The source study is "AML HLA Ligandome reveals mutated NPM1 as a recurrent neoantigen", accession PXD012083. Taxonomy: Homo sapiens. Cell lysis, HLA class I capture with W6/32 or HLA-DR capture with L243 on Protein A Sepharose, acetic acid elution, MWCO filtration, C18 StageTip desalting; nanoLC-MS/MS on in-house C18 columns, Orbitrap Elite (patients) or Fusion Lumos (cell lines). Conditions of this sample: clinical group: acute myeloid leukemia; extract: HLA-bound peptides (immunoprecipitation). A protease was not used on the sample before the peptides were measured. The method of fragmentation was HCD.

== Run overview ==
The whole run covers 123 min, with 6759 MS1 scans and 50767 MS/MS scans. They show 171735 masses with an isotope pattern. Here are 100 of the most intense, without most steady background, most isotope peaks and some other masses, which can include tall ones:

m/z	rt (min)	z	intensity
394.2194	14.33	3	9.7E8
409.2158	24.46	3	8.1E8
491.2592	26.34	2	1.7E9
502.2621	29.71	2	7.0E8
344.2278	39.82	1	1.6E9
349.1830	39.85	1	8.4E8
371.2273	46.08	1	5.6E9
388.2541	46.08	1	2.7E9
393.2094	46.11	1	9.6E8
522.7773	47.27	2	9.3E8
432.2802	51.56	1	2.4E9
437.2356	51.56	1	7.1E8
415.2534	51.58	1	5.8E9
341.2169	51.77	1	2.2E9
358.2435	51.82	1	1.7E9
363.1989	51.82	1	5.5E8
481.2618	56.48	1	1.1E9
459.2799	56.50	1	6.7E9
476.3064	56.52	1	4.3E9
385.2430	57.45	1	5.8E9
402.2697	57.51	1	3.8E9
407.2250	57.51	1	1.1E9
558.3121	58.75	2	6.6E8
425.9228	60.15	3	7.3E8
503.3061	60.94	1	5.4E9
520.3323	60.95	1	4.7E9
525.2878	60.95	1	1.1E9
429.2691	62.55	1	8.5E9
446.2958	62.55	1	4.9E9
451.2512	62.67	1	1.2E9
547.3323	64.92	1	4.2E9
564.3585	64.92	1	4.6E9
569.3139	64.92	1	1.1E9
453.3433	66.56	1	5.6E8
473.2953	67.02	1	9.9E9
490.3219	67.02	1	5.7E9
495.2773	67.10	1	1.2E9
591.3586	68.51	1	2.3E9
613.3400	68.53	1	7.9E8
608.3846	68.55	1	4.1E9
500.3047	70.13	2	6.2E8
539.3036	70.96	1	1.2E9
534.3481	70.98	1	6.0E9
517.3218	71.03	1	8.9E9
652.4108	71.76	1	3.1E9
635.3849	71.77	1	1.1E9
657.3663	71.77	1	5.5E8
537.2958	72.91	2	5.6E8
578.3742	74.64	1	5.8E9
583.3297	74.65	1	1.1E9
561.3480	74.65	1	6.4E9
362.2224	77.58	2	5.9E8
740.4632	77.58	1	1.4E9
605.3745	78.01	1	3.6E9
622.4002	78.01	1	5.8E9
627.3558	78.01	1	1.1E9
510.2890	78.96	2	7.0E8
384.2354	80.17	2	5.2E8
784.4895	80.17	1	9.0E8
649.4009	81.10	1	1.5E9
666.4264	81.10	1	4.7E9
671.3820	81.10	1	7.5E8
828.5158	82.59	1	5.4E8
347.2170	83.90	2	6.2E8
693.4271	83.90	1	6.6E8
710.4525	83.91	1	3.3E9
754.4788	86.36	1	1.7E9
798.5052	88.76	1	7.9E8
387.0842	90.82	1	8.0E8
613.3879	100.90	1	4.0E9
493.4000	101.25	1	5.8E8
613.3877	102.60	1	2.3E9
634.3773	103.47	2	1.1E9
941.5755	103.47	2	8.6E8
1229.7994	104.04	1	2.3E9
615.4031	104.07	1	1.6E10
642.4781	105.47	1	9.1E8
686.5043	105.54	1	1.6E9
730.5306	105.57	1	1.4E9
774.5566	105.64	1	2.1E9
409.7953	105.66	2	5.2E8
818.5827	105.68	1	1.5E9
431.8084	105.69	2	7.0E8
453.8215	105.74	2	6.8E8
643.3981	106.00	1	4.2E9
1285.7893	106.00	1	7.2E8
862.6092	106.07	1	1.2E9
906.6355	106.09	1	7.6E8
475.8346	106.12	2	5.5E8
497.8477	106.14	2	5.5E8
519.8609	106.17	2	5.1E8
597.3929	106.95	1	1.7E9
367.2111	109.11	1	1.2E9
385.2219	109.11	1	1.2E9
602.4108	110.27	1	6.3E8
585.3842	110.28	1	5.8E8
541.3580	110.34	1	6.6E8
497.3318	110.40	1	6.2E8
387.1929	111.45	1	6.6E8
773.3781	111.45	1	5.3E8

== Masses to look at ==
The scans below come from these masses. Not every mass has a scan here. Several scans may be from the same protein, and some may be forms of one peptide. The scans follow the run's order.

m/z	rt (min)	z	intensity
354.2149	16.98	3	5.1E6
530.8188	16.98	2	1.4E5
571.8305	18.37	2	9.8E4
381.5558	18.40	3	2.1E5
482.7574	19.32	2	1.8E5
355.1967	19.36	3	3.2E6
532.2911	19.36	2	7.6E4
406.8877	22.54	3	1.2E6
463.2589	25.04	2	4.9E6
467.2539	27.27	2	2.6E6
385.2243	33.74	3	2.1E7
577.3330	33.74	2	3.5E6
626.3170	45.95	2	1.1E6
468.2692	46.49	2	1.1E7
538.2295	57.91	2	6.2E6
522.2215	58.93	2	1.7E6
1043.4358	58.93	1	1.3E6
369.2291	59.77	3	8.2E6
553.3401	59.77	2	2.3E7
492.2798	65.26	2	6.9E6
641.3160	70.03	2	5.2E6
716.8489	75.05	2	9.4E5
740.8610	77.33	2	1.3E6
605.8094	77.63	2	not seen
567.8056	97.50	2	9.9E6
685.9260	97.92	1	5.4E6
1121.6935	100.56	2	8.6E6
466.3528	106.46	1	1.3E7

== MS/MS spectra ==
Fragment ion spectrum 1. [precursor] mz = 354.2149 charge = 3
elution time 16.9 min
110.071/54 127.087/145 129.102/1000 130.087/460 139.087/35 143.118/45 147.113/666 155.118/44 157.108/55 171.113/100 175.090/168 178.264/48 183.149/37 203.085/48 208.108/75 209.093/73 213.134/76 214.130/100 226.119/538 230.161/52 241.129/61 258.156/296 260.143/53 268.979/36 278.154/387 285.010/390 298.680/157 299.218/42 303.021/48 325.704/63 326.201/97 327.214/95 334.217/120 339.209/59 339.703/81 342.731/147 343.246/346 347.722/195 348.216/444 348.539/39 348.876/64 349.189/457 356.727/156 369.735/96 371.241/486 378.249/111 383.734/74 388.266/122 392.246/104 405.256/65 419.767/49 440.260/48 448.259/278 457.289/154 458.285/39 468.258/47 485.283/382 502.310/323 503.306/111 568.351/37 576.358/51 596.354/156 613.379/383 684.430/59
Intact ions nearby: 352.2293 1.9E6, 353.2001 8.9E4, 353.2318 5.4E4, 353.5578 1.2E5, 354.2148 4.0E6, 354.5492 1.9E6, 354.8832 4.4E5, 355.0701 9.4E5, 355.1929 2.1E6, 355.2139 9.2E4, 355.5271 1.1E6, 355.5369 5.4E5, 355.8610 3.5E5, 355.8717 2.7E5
Suggested sequence: RTLNKVAMK (high, 99%)
From: Coatomer subunit gamma-1 (COPG1, Q9Y678) (or a close relative)
Peaks accounted for: 129.10 is y1-H2O+, 130.09 is y1-NH3+, 143.12 is int VA-CO, 147.11 is y1+, 171.11 is int VA, 175.09 is int AM-CO, 203.09 is int AM, 230.16 is a2+, 241.13 is b2-NH3+, 258.16 is b2+, 260.14 is y2-H2O+, 278.15 is y2+, 298.68 is b5-NH3++, 343.25 is a3+, 347.72 is b6-H2O++, 348.54 is precursor-NH3+++, 349.19 is y3+, 356.73 is b6++, 371.24 is b3+, 383.73 is b7-NH3++, 392.25 is b7++, 448.26 is y4+, 457.29 is a4+, 468.26 is b4-NH3+, 485.28 is b4+, 576.36 is y5+, 596.35 is b5-NH3+, 613.38 is b5+

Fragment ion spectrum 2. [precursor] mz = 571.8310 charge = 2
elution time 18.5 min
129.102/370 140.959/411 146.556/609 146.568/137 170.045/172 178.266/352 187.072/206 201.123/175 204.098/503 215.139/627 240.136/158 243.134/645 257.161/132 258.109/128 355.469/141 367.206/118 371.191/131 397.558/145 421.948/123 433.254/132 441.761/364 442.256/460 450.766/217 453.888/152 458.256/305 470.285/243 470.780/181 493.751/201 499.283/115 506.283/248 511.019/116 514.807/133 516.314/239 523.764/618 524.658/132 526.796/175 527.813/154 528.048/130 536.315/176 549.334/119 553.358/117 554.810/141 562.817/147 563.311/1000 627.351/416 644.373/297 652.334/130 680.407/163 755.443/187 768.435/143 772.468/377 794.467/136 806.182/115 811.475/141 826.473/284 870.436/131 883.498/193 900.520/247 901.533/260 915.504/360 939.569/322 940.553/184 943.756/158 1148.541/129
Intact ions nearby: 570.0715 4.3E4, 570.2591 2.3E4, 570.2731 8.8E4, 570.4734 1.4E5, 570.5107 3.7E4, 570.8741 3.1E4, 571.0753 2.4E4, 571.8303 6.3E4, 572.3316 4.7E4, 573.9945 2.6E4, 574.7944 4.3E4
Suggested sequence: LEQKQKALNA (high, 99%)
From: Coatomer subunit gamma-1 (COPG1, Q9Y678)
Peaks accounted for: 187.07 is y2-NH3+, 204.10 is y2+, 215.14 is a2+, 243.13 is b2+, 257.16 is int QK, 258.11 is int EQ, 371.19 is b3+, 442.26 is y8-NH3++, 450.77 is y8++, 470.29 is b8++, 499.28 is b4+, 506.28 is y9-H2O++, 516.31 is y5+, 562.82 is precursor-H2O++, 563.31 is precursor-NH3++, 627.35 is b5+, 644.37 is y6+, 755.44 is b6+, 772.47 is y7+, 826.47 is b7+, 883.50 is y8-NH3+, 900.52 is y8+, 939.57 is b8+

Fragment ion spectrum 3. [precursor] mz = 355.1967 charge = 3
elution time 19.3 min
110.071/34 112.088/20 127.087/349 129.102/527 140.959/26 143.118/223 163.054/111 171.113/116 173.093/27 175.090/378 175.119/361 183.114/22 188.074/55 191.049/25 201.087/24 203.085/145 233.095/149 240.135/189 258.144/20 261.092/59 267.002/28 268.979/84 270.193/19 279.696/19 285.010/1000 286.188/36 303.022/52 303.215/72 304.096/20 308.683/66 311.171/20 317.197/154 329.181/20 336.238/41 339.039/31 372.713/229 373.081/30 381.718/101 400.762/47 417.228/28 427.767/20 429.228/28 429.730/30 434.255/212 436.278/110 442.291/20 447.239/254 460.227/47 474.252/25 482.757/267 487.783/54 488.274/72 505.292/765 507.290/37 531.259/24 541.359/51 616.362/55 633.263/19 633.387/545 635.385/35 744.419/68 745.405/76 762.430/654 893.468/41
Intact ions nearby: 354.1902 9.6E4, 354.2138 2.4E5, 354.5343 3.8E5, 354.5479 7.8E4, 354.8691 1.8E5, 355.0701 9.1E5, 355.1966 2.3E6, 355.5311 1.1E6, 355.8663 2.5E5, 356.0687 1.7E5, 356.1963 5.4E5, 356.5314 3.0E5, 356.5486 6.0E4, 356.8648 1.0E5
Suggested sequence: VAMEKAMKR (high, 99%)
From: RNA-splicing ligase RtcB homolog (RTCB, Q9Y3I0)
Peaks accounted for: 112.09 is R-NH3 immonium, 143.12 is a2+, 171.11 is b2+, 175.09 is int AM-CO, 175.12 is y1+, 203.09 is int AM, 233.10 is int ME-CO, 240.14 is int EK-H2O, 258.14 is int EK, 261.09 is int ME, 286.19 is y2-NH3+, 303.22 is y2+, 308.68 is y5-NH3++, 311.17 is int EKA-H2O, 317.20 is y5++, 329.18 is int EKA, 372.71 is y6-H2O++, 381.72 is y6++, 417.23 is y3-NH3+, 434.26 is y3+, 447.24 is y7++, 482.76 is y8++, 505.29 is y4+, 616.36 is y5-NH3+, 633.39 is y5+, 744.42 is y6-H2O+, 745.41 is y6-NH3+, 762.43 is y6+, 893.47 is y7+

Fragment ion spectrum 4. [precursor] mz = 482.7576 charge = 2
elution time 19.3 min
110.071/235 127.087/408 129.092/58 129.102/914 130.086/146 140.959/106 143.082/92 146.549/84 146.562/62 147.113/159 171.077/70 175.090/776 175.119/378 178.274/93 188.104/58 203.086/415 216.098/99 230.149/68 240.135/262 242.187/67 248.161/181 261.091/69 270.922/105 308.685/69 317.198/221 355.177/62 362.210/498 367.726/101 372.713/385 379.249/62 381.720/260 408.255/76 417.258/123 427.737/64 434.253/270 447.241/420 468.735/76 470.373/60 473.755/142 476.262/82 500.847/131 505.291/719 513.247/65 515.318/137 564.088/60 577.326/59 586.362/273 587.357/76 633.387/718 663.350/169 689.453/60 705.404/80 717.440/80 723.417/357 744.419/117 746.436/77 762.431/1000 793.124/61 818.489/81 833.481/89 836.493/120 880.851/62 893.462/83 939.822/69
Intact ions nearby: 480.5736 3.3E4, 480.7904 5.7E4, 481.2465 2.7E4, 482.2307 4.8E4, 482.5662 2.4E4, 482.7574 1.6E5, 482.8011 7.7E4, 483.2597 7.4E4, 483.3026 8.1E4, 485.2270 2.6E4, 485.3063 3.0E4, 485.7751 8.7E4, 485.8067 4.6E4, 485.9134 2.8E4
Relative to scan 3, this peptide measures about 99.07 Da lighter. Recurring here: scan 3's y3+, y4+, y5+, y5++, y6+, y6++, y7+ and y7++.
Suggested sequence: AMEKAMKR (high, 99%)
From: RNA-splicing ligase RtcB homolog (RTCB, Q9Y3I0)
Peaks accounted for: 175.09 is a2+, 175.12 is y1+, 203.09 is b2+, 261.09 is int ME, 308.69 is y5-NH3++, 317.20 is y5++, 372.71 is y6-H2O++, 381.72 is y6++, 434.25 is y3+, 447.24 is y7++, 473.76 is precursor-H2O++, 505.29 is y4+, 513.25 is b5-H2O+, 633.39 is y5+, 744.42 is y6-H2O+, 762.43 is y6+, 893.46 is y7+
Likely co-fragmented peptide: KIHAGPITK [z=2] - 147.11 is y1+, 242.19 is b2+, 248.16 is y2+, 515.32 is y5+, 717.44 is b7+, 723.42 is y7+, 818.49 is b8+

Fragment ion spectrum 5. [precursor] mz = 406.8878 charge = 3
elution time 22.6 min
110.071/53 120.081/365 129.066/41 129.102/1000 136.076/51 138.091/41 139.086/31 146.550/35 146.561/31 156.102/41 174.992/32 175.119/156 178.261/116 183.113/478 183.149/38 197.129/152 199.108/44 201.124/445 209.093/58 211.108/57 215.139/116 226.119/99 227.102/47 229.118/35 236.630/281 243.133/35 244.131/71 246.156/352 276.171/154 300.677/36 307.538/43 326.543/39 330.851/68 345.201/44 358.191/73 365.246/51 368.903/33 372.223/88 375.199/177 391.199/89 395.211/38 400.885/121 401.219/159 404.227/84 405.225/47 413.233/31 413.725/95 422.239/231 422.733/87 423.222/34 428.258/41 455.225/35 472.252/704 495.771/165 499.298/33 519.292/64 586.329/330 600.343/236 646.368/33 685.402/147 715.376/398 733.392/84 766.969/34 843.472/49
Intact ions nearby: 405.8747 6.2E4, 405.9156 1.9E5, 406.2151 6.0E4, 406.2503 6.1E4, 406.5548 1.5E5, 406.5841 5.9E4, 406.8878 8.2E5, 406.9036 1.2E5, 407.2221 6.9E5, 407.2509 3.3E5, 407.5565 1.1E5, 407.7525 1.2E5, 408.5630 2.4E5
Suggested sequence: EVFKDKPEAR (high, 99%)
From: Coiled-coil domain-containing protein R3HCC1L (R3HCC1L, Q7Z5L2)
Peaks accounted for: 120.08 is F immonium, 175.12 is y1+, 199.11 is int PE-CO, 201.12 is a2+, 209.09 is int PE-H2O, 211.11 is b2-H2O+, 227.10 is int PE, 229.12 is b2+, 236.63 is y4++, 244.13 is b4-NH3++, 246.16 is y2+, 276.17 is int FK, 300.68 is y5++, 330.85 is y8+++, 358.19 is y6++, 372.22 is int KDK, 375.20 is y3+, 391.20 is int FKD, 400.89 is precursor-H2O+++, 401.22 is precursor-H2O+++ M+1, 413.23 is y7-H2O++, 413.73 is b7-H2O++, 422.24 is y7++, 422.73 is b7++, 455.23 is y4-NH3+, 472.25 is y4+, 495.77 is y8++, 519.29 is int FKDK, 600.34 is y5+, 715.38 is y6+, 843.47 is y7+

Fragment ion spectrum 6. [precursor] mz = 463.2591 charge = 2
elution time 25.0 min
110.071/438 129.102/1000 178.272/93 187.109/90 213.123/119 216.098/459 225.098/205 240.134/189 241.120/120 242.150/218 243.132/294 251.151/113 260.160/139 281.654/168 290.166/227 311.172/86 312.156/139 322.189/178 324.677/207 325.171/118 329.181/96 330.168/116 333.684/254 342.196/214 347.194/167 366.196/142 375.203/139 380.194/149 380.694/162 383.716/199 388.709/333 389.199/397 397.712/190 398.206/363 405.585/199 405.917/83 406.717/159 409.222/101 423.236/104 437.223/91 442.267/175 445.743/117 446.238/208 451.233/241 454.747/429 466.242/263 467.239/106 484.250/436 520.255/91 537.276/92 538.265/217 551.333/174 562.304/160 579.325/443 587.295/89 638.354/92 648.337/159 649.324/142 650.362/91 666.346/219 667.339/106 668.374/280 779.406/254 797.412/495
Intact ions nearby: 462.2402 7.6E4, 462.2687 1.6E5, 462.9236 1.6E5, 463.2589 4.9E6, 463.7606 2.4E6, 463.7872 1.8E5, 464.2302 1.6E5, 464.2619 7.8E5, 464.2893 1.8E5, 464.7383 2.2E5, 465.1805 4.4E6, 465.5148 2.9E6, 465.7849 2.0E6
Suggested sequence: KEAIHSQL (high, 99%)
From: Prefoldin subunit 1 (PFDN1, O60925)
Peaks accounted for: 110.07 is H immonium, 213.12 is b4-NH3++, 216.10 is int SQ, 225.10 is int HS, 240.13 is b2-H2O+, 241.12 is b2-NH3+, 242.15 is y2-H2O+, 243.13 is y2-NH3+, 251.15 is int IH, 260.16 is y2+, 281.65 is b5-NH3++, 290.17 is b5++, 311.17 is b3-H2O+, 312.16 is b3-NH3+, 322.19 is int AIH, 324.68 is b6-H2O++, 325.17 is b6-NH3++, 329.18 is b3+, 330.17 is y3-NH3+, 333.68 is b6++, 347.19 is y3+, 388.71 is b7-H2O++, 389.20 is b7-NH3++, 397.71 is b7++, 409.22 is int AIHS, 442.27 is b4+, 451.23 is int EAIH, 454.75 is precursor-NH3++, 466.24 is y4-H2O+, 484.25 is y4+, 551.33 is a5+, 562.30 is b5-NH3+, 579.33 is b5+, 648.34 is b6-H2O+, 649.32 is b6-NH3+, 650.36 is y6-H2O+, 666.35 is b6+, 668.37 is y6+, 779.41 is y7-H2O+, 797.41 is y7+

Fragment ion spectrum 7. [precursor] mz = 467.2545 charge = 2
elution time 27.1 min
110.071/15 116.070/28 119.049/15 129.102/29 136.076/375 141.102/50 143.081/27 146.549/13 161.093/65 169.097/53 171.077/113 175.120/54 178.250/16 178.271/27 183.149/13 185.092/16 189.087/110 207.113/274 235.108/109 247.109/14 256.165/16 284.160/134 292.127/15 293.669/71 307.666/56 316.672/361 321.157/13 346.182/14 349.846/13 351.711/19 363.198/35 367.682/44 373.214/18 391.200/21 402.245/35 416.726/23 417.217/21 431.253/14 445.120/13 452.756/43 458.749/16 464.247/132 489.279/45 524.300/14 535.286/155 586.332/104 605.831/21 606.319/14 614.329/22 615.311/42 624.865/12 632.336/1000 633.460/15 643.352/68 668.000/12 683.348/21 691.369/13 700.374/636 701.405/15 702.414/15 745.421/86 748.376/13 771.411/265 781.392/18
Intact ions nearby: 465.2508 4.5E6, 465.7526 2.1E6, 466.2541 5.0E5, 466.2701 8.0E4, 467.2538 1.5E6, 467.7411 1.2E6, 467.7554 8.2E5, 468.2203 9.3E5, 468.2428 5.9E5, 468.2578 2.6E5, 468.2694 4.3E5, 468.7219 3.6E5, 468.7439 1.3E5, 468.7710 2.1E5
Suggested sequence: STLPATSTR (high, 99%)
From: Trafficking protein particle complex subunit 9 (TRAPPC9, Q96Q05)
Peaks accounted for: 141.10 is int PA-CO, 161.09 is a2+, 169.10 is int PA, 171.08 is b2-H2O+, 175.12 is y1+, 189.09 is b2+, 284.16 is b3-H2O+, 307.67 is y6-H2O++, 316.67 is y6++, 363.20 is y3+, 373.21 is y7++, 464.25 is y4+, 535.29 is y5+, 614.33 is y6-H2O+, 615.31 is y6-NH3+, 632.34 is y6+, 745.42 is y7+
Likely co-fragmented peptide: YAGGPSGVAR [z=2] - 235.11 is b2+, 292.13 is b3+, 402.25 is y4+, 489.28 is y5+, 586.33 is y6+, 643.35 is y7+, 700.37 is y8+, 771.41 is y9+

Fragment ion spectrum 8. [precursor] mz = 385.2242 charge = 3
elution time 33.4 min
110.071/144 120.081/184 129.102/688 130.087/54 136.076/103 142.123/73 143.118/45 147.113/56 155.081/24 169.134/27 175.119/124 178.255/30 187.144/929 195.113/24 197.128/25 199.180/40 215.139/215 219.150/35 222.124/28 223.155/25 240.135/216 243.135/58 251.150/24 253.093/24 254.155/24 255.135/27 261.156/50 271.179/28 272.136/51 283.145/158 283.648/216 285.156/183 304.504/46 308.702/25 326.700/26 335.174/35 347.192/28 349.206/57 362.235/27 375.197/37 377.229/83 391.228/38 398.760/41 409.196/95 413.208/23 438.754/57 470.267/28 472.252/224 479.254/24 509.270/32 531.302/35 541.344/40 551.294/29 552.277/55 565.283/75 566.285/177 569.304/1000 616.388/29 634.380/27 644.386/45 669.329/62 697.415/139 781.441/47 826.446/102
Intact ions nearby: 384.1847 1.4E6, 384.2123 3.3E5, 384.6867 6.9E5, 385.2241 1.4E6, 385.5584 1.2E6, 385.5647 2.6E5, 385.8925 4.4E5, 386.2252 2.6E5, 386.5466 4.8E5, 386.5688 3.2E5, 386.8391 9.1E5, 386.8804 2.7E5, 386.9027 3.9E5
Suggested sequence: TIIEKPPAER (high, 99%)
From: Tubulin polyglutamylase complex subunit 2 (TPGS2, Q68CL5)
Peaks accounted for: 175.12 is y1+, 187.14 is a2+, 195.11 is int PP, 197.13 is b2-H2O+, 215.14 is b2+, 243.14 is int IE, 285.16 is y5++, 349.21 is y6++, 375.20 is y3+, 470.27 is y8++, 472.25 is y4+, 551.29 is y5-H2O+, 552.28 is y5-NH3+, 569.30 is y5+, 826.45 is y7+

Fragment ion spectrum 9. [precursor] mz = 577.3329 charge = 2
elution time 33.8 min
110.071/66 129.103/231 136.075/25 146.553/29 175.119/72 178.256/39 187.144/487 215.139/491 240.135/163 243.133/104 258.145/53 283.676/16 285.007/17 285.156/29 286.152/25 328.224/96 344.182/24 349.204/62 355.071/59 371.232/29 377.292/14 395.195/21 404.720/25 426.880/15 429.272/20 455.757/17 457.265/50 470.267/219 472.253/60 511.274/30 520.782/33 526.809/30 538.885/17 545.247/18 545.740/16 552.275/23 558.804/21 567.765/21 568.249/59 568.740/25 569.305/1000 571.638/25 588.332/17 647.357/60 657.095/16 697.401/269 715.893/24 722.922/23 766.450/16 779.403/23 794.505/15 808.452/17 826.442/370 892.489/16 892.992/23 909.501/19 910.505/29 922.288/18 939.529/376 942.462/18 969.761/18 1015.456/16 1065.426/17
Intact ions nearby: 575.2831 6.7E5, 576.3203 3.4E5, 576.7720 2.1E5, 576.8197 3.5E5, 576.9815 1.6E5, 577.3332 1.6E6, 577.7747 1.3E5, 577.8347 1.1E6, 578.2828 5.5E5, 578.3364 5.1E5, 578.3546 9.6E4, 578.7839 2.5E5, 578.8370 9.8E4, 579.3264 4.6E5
The same neutral mass as scan 8, in a different charge state and at about the same time. Recurring here: scan 8's b2+, y1+, y4+, y5+, y5++, y6++, y7+ and y8++.
Suggested sequence: TIIEKPPAER (high, 99%)
From: Tubulin polyglutamylase complex subunit 2 (TPGS2, Q68CL5)
Peaks accounted for: 175.12 is y1+, 187.14 is a2+, 215.14 is b2+, 240.14 is int EK-H2O, 243.13 is int IE, 258.15 is int EK, 285.16 is y5++, 286.15 is y2-H2O+, 328.22 is b3+, 349.20 is y6++, 371.23 is int IEK, 395.20 is int PPAE, 404.72 is y7-H2O++, 429.27 is a4+, 457.27 is b4+, 470.27 is y8++, 472.25 is y4+, 526.81 is y9++, 552.28 is y5-NH3+, 569.31 is y5+, 697.40 is y6+, 826.44 is y7+, 939.53 is y8+

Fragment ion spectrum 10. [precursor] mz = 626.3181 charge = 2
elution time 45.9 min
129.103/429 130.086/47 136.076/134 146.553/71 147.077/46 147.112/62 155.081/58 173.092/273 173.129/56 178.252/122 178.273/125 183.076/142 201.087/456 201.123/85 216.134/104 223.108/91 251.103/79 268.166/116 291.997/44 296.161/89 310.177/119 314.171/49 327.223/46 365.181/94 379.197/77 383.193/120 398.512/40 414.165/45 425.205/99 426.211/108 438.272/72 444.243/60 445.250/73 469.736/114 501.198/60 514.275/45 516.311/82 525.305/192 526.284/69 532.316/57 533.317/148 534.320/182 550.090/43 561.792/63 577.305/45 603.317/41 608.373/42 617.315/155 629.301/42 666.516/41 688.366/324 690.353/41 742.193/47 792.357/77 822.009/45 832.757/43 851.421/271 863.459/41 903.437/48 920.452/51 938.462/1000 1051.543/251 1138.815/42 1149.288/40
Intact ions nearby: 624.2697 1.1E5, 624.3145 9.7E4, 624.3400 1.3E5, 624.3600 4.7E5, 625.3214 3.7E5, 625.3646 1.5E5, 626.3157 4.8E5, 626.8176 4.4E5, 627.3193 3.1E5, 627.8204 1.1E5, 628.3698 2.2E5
Suggested sequence: EAISYYSKYK (high, 99%)
From: Trafficking protein particle complex subunit 9 (TRAPPC9, Q96Q05)
Peaks accounted for: 129.10 is y1-H2O+, 130.09 is y1-NH3+, 136.08 is Y immonium, 147.11 is y1+, 173.09 is a2+, 173.13 is int IS-CO, 183.08 is b2-H2O+, 201.09 is b2+, 201.12 is int IS, 216.13 is int SK, 223.11 is int SY-CO, 251.10 is int SY, 296.16 is b3-H2O+, 310.18 is y2+, 314.17 is b3+, 379.20 is int YSK, 383.19 is b4-H2O+, 414.17 is int SYY, 426.21 is y6++, 438.27 is y3+, 469.74 is y7++, 501.20 is int SYYS, 525.31 is y4+, 526.28 is y8++, 561.79 is y9++, 617.32 is precursor-H2O++, 688.37 is y5+, 851.42 is y6+, 920.45 is y7-H2O+, 938.46 is y7+, 1051.54 is y8+

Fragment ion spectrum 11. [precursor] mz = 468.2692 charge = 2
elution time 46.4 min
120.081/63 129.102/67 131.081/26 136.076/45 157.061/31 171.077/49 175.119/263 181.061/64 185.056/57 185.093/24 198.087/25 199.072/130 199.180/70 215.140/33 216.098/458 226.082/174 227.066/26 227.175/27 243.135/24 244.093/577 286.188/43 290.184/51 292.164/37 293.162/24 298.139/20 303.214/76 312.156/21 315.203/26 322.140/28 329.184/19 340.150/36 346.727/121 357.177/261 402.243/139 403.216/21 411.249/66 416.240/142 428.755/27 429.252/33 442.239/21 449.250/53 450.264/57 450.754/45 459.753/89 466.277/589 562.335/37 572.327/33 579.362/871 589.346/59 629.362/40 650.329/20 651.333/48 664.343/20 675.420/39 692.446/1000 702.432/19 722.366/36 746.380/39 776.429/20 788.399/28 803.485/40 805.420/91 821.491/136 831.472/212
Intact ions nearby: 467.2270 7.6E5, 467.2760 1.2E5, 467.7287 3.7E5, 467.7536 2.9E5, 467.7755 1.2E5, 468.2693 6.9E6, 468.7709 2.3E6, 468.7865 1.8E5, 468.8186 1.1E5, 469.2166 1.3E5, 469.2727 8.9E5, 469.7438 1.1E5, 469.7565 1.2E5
Suggested sequence: NELIYKR (fairly high, 90%)
Peaks accounted for: 136.08 is Y immonium, 175.12 is y1+, 199.18 is int LI-CO, 215.14 is int EL-CO, 216.10 is a2+, 226.08 is b2-H2O+, 227.07 is b2-NH3+, 227.18 is int LI, 243.14 is int EL, 244.09 is b2+, 286.19 is y2-NH3+, 290.18 is y4++, 292.16 is int YK, 303.21 is y2+, 329.18 is a3+, 340.15 is b3-NH3+, 346.73 is y5++, 357.18 is b3+, 402.24 is y6-H2O++, 411.25 is y6++, 449.25 is y3-NH3+, 459.75 is precursor-NH3++, 466.28 is y3+, 562.34 is y4-NH3+, 579.36 is y4+, 675.42 is y5-NH3+, 692.45 is y5+, 803.49 is y6-H2O+, 821.49 is y6+

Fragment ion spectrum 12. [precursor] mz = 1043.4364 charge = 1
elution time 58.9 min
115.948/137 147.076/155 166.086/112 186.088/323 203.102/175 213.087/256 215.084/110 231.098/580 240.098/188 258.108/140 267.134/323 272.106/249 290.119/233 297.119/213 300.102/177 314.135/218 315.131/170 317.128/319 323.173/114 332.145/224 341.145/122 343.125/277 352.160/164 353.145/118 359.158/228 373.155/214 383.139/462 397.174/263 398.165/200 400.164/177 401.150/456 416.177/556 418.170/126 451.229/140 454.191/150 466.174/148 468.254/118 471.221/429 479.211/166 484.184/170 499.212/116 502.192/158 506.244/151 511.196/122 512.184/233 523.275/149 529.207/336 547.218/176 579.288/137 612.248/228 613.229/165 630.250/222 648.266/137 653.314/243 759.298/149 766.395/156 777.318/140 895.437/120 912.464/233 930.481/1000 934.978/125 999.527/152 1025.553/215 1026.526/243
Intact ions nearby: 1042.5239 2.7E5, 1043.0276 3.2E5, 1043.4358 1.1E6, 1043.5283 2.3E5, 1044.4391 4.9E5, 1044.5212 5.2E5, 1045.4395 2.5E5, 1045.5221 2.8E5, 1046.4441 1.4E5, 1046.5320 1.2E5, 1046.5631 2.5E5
Suggested sequence: TEQGMTETF (high, 98%)
From: RNA-splicing ligase RtcB homolog (RTCB, Q9Y3I0)
Peaks accounted for: 166.09 is y1+, 203.10 is a2+, 231.10 is b2+, 267.13 is y2+, 272.11 is int GMT-H2O, 290.12 is int GMT, 297.12 is int EQG-H2O, 314.14 is int TET-H2O, 315.13 is int EQG, 317.13 is int QGM, 332.15 is int TET, 359.16 is b3+, 398.17 is b4-H2O+, 416.18 is b4+, 479.21 is y4-H2O+, 529.21 is b5-H2O+, 547.22 is b5+, 630.25 is b6-H2O+, 648.27 is b6+, 759.30 is b7-H2O+

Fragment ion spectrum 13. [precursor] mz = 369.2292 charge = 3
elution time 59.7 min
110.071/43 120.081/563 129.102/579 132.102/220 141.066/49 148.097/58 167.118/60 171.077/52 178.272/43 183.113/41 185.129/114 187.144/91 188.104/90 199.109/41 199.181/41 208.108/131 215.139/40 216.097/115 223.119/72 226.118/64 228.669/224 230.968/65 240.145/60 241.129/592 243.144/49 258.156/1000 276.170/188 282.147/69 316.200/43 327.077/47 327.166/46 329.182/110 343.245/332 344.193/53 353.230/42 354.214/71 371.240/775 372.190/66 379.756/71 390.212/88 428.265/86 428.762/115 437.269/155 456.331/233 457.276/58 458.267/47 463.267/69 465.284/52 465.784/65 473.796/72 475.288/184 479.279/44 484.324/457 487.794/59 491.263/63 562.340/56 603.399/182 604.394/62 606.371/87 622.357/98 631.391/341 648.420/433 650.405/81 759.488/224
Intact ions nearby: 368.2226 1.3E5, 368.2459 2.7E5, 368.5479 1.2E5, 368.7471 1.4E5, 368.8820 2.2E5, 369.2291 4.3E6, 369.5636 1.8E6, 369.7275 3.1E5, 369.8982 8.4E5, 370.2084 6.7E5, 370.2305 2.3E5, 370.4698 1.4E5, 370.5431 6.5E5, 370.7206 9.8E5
Suggested sequence: TRILFKNTL (high, 99%)
From: Sorting nexin-14 (SNX14, Q9Y5W7)
Peaks accounted for: 120.08 is F immonium, 132.10 is y1+, 188.10 is int NT-CO, 215.14 is y2-H2O+, 216.10 is int NT, 240.15 is b2-H2O+, 241.13 is b2-NH3+, 243.14 is int KN, 258.16 is b2+, 276.17 is int FK, 316.20 is b5++, 329.18 is y3-H2O+, 343.25 is a3+, 344.19 is int KNT, 353.23 is b3-H2O+, 354.21 is b3-NH3+, 371.24 is b3+, 390.21 is int FKN, 428.27 is b7-H2O++, 437.27 is b7++, 456.33 is a4+, 457.28 is y4-H2O+, 475.29 is y4+, 479.28 is b8-NH3++, 484.32 is b4+, 487.79 is b8++, 491.26 is int FKNT, 603.40 is a5+, 622.36 is y5+, 631.39 is b5+, 759.49 is b6+

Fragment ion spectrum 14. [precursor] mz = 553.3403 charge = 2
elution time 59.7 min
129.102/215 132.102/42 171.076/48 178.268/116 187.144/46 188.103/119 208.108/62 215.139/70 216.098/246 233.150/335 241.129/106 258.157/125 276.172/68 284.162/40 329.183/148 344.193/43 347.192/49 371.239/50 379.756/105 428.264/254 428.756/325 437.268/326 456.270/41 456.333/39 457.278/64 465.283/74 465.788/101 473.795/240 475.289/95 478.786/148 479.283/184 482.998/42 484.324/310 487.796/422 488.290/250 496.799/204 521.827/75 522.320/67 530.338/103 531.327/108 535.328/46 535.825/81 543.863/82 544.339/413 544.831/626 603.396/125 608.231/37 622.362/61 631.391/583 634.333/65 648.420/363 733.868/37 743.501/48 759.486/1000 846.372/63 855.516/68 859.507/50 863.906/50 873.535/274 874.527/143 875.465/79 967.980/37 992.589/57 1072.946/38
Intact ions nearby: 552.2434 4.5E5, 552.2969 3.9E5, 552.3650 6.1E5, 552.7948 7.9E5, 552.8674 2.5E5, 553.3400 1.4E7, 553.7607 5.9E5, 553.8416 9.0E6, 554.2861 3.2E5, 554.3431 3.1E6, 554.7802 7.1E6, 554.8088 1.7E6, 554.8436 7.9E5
Same neutral mass as scan 13, at another charge and at about the same time. The peaks in common include that scan's b4+, b5+, b6+, b7++, b8++, y1+, y4+ and y5+.
Suggested sequence: TRILFKNTL (high, 99%)
From: Sorting nexin-14 (SNX14, Q9Y5W7)
Peaks accounted for: 132.10 is y1+, 188.10 is int NT-CO, 215.14 is y2-H2O+, 216.10 is int NT, 233.15 is y2+, 241.13 is b2-NH3+, 258.16 is b2+, 276.17 is int FK, 329.18 is y3-H2O+, 344.19 is int KNT, 347.19 is y3+, 371.24 is b3+, 428.26 is b7-H2O++, 428.76 is b7-NH3++, 437.27 is b7++, 457.28 is y4-H2O+, 475.29 is y4+, 478.79 is b8-H2O++, 479.28 is b8-NH3++, 484.32 is b4+, 487.80 is b8++, 544.34 is precursor-H2O++, 544.83 is precursor-NH3++, 603.40 is a5+, 622.36 is y5+, 631.39 is b5+, 759.49 is b6+, 855.52 is b7-H2O+, 873.54 is b7+

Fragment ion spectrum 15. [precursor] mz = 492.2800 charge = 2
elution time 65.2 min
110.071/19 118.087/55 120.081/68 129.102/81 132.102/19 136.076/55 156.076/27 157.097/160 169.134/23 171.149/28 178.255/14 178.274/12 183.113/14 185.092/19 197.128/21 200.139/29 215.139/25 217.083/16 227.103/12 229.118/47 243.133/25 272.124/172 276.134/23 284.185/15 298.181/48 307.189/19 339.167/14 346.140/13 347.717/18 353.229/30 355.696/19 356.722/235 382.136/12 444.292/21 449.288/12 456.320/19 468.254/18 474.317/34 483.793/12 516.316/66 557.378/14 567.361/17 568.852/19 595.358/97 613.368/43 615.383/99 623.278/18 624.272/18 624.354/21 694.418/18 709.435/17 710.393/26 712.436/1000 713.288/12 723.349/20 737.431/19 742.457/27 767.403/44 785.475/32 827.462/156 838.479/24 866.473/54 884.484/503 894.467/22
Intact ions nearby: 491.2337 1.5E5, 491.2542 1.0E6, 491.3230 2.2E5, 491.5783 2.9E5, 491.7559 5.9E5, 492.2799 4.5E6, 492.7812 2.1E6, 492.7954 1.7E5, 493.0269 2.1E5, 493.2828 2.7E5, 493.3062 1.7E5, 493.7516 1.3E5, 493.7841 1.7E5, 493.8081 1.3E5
Suggested sequence: VGDPVRLEV (high, 99%)
From: Trafficking protein particle complex subunit 9 (TRAPPC9, Q96Q05)
Peaks accounted for: 118.09 is y1+, 129.10 is a2+, 157.10 is b2+, 169.13 is int PV-CO, 197.13 is int PV, 215.14 is int LE-CO, 229.12 is y2-H2O+, 243.13 is int LE, 272.12 is b3+, 347.72 is y6-H2O++, 353.23 is int PVR, 356.72 is y6++, 468.25 is int DPVR, 516.32 is y4+, 595.36 is int PVRLE, 615.38 is y5+, 709.44 is a7+, 712.44 is y6+, 737.43 is b7+, 827.46 is y7+, 838.48 is a8+, 866.47 is b8+, 884.48 is y8+

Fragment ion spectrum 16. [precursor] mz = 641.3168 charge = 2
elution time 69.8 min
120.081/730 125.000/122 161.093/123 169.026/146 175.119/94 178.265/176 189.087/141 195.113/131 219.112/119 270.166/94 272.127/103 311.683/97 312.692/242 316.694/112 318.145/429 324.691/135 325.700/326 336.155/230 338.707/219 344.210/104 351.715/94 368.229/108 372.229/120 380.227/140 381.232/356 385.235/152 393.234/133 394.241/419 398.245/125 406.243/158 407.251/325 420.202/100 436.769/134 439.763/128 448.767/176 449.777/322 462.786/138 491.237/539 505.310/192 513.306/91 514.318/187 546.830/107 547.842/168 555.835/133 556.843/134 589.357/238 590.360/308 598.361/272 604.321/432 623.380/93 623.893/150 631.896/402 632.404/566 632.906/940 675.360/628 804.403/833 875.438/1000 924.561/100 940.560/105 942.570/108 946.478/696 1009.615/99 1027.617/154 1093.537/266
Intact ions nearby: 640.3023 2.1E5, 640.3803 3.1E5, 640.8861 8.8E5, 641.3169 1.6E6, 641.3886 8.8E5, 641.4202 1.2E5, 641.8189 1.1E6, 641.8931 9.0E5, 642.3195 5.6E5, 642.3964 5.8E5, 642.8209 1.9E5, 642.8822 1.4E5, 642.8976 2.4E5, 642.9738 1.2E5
Suggested sequence: TSFAAEAIAMNR (high, 99%)
From: MAP kinase-interacting serine/threonine-protein kinase 2 (MKNK2, Q9HBH9)
Peaks accounted for: 120.08 is F immonium, 161.09 is a2+, 175.12 is y1+, 189.09 is b2+, 318.15 is b3-H2O+, 336.16 is b3+, 420.20 is y3+, 491.24 is y4+, 604.32 is y5+, 675.36 is y6+, 804.40 is y7+, 875.44 is y8+, 946.48 is y9+, 1093.54 is y10+

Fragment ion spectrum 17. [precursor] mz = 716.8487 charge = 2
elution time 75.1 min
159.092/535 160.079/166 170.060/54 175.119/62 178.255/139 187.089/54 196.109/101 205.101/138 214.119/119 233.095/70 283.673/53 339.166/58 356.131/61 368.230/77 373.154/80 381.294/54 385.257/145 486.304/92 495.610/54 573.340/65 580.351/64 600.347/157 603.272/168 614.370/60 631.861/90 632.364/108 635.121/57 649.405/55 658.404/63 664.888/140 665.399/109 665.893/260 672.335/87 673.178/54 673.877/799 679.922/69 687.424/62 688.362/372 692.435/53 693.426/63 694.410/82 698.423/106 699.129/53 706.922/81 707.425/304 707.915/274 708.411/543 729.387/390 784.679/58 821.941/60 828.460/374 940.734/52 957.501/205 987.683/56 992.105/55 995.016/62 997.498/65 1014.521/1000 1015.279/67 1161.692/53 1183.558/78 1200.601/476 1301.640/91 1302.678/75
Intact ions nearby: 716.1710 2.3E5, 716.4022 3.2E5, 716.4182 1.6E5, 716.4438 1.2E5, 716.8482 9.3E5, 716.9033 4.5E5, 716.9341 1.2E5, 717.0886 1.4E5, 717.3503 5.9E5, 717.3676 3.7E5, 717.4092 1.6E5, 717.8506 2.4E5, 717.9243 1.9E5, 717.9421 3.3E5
Suggested sequence: MTWGEVENTPLR (high, 99%)
From: Splicing factor ESS-2 homolog (ESS2, Q96DF8)
Peaks accounted for: 159.09 is W immonium, 175.12 is y1+, 205.10 is a2+, 233.10 is b2+, 368.23 is y3-NH3+, 373.15 is int WGE, 385.26 is y3+, 486.30 is y4+, 600.35 is y5+, 729.39 is y6+, 828.46 is y7+, 957.50 is y8+, 997.50 is y9-NH3+, 1014.52 is y9+, 1200.60 is y10+, 1301.64 is y11+

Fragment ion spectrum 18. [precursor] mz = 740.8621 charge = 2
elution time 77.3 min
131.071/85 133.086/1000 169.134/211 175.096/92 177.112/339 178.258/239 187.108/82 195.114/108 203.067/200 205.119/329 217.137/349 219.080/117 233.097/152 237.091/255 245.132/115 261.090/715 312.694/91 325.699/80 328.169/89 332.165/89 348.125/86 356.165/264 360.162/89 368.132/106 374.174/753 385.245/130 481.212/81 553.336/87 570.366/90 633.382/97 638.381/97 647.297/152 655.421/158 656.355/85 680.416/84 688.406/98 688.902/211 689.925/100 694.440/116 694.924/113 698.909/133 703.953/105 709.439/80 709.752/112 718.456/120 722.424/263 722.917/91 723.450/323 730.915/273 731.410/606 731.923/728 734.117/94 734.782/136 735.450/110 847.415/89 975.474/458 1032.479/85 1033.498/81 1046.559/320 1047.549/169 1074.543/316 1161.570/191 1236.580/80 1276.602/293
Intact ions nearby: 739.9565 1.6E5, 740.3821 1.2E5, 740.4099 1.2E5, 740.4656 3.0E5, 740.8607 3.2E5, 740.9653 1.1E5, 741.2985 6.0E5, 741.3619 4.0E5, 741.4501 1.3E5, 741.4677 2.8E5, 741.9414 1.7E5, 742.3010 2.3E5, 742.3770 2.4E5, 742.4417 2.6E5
Suggested sequence: LMDMRLSQVSDSV (high, 99%)
From: Pre-mRNA-processing factor 6 (PRPF6, O94906)
Peaks accounted for: 187.11 is y2-H2O+, 205.12 is y2+, 217.14 is a2+, 245.13 is b2+, 332.17 is a3+, 360.16 is b3+, 647.30 is b5+, 847.42 is b7+, 975.47 is b8+, 1074.54 is b9+, 1161.57 is b10+, 1236.58 is y11+, 1276.60 is b11+

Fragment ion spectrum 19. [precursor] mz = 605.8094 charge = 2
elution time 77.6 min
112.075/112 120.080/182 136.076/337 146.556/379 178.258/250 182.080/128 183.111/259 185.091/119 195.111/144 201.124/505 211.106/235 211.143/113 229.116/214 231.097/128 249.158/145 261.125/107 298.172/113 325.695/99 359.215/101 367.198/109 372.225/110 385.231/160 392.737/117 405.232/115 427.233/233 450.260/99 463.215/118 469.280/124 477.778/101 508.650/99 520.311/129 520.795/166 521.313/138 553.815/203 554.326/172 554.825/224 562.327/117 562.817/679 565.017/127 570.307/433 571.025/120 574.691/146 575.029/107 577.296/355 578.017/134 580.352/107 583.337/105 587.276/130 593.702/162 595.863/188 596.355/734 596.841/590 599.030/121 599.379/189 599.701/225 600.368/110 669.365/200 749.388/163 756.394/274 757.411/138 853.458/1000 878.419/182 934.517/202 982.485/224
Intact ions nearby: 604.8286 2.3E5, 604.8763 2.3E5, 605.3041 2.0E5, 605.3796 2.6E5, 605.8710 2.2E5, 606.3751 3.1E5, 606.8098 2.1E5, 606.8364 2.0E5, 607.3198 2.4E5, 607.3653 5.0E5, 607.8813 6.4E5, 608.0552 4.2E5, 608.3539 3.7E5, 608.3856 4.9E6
Suggested sequence: EVEPSVFFTR (high, 99%)
From: Trafficking protein particle complex subunit 9 (TRAPPC9, Q96Q05)
Peaks accounted for: 120.08 is F immonium, 201.12 is a2+, 211.11 is b2-H2O+, 229.12 is b2+, 405.23 is y3-H2O+, 427.23 is y7++, 570.31 is y4+, 669.37 is y5+, 756.39 is y6+, 853.46 is y7+, 982.49 is y8+

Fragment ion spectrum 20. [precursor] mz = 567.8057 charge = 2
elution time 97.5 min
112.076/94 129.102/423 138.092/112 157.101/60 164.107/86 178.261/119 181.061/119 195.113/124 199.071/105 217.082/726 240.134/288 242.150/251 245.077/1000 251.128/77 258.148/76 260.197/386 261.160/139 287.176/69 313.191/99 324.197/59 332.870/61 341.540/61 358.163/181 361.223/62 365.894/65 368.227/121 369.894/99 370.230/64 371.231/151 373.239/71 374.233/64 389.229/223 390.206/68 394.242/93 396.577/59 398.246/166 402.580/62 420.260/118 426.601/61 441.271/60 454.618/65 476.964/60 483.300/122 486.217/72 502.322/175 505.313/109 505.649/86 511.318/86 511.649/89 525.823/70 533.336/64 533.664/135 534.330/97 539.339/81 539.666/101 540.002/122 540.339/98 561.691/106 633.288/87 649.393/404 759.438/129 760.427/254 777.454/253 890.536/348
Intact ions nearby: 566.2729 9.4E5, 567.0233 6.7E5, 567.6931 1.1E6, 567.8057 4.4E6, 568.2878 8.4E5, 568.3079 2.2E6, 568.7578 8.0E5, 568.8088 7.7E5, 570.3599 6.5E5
Suggested sequence: DELQFLEKI (high, 99%)
From: RNA-splicing ligase RtcB homolog (RTCB, Q9Y3I0)
Peaks accounted for: 217.08 is a2+, 242.15 is int LQ, 245.08 is b2+, 260.20 is y2+, 261.16 is int FL, 358.16 is b3+, 371.23 is y3-H2O+, 389.23 is y6++, 390.21 is int FLE, 486.22 is b4+, 502.32 is y4+, 633.29 is b5+, 649.39 is y5+, 759.44 is y6-H2O+, 760.43 is y6-NH3+, 777.45 is y6+, 890.54 is y7+

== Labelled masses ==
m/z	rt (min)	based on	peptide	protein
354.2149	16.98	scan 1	RTLNKVAMK	COPG1 (or a close relative)
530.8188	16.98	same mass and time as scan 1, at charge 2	RTLNKVAMK	COPG1 (or a close relative)
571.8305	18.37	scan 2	LEQKQKALNA	COPG1
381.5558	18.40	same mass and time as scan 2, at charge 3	LEQKQKALNA	COPG1
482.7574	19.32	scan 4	AMEKAMKR	RTCB
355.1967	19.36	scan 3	VAMEKAMKR	RTCB
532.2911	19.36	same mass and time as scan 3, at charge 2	VAMEKAMKR	RTCB
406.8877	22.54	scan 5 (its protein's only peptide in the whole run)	EVFKDKPEAR	R3HCC1L (rests on one peptide)
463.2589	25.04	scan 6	KEAIHSQL	PFDN1
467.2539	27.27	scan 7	STLPATSTR	TRAPPC9
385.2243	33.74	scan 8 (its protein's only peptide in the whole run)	TIIEKPPAER	TPGS2 (rests on one peptide)
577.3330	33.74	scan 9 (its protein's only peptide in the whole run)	TIIEKPPAER	TPGS2 (rests on one peptide)
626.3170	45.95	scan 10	EAISYYSKYK	TRAPPC9
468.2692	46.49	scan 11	NELIYKR	-
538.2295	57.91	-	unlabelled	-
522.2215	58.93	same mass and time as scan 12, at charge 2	TEQGMTETF	RTCB
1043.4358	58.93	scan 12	TEQGMTETF	RTCB
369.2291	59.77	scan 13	TRILFKNTL	SNX14
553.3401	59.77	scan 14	TRILFKNTL	SNX14
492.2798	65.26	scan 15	VGDPVRLEV	TRAPPC9
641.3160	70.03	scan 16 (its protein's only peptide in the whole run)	TSFAAEAIAMNR	MKNK2 (rests on one peptide)
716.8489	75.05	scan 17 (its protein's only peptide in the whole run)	MTWGEVENTPLR	ESS2 (rests on one peptide)
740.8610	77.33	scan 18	LMDMRLSQVSDSV	PRPF6
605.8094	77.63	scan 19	EVEPSVFFTR	TRAPPC9
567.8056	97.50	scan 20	DELQFLEKI	RTCB
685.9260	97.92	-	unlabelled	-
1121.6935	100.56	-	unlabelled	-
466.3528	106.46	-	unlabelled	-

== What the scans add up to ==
- Scans 1 and 2: 2 peptides of Coatomer subunit gamma-1 (COPG1, Q9Y678). These scans cover residues 309-317 and 535-544 of its 874 residues. 1 of the peptides could also come from a close relative.
- Scans 3, 4, 12 and 20: 4 peptides of RNA-splicing ligase RtcB homolog (RTCB, Q9Y3I0). These scans cover residues 7-15, 275-283 and 415-423 of its 505 residues.
- Scans 7, 10, 15 and 19: 4 peptides of Trafficking protein particle complex subunit 9 (TRAPPC9, Q96Q05). These scans cover residues 329-338, 883-892, 894-902 and 1037-1045 of its 1148 residues.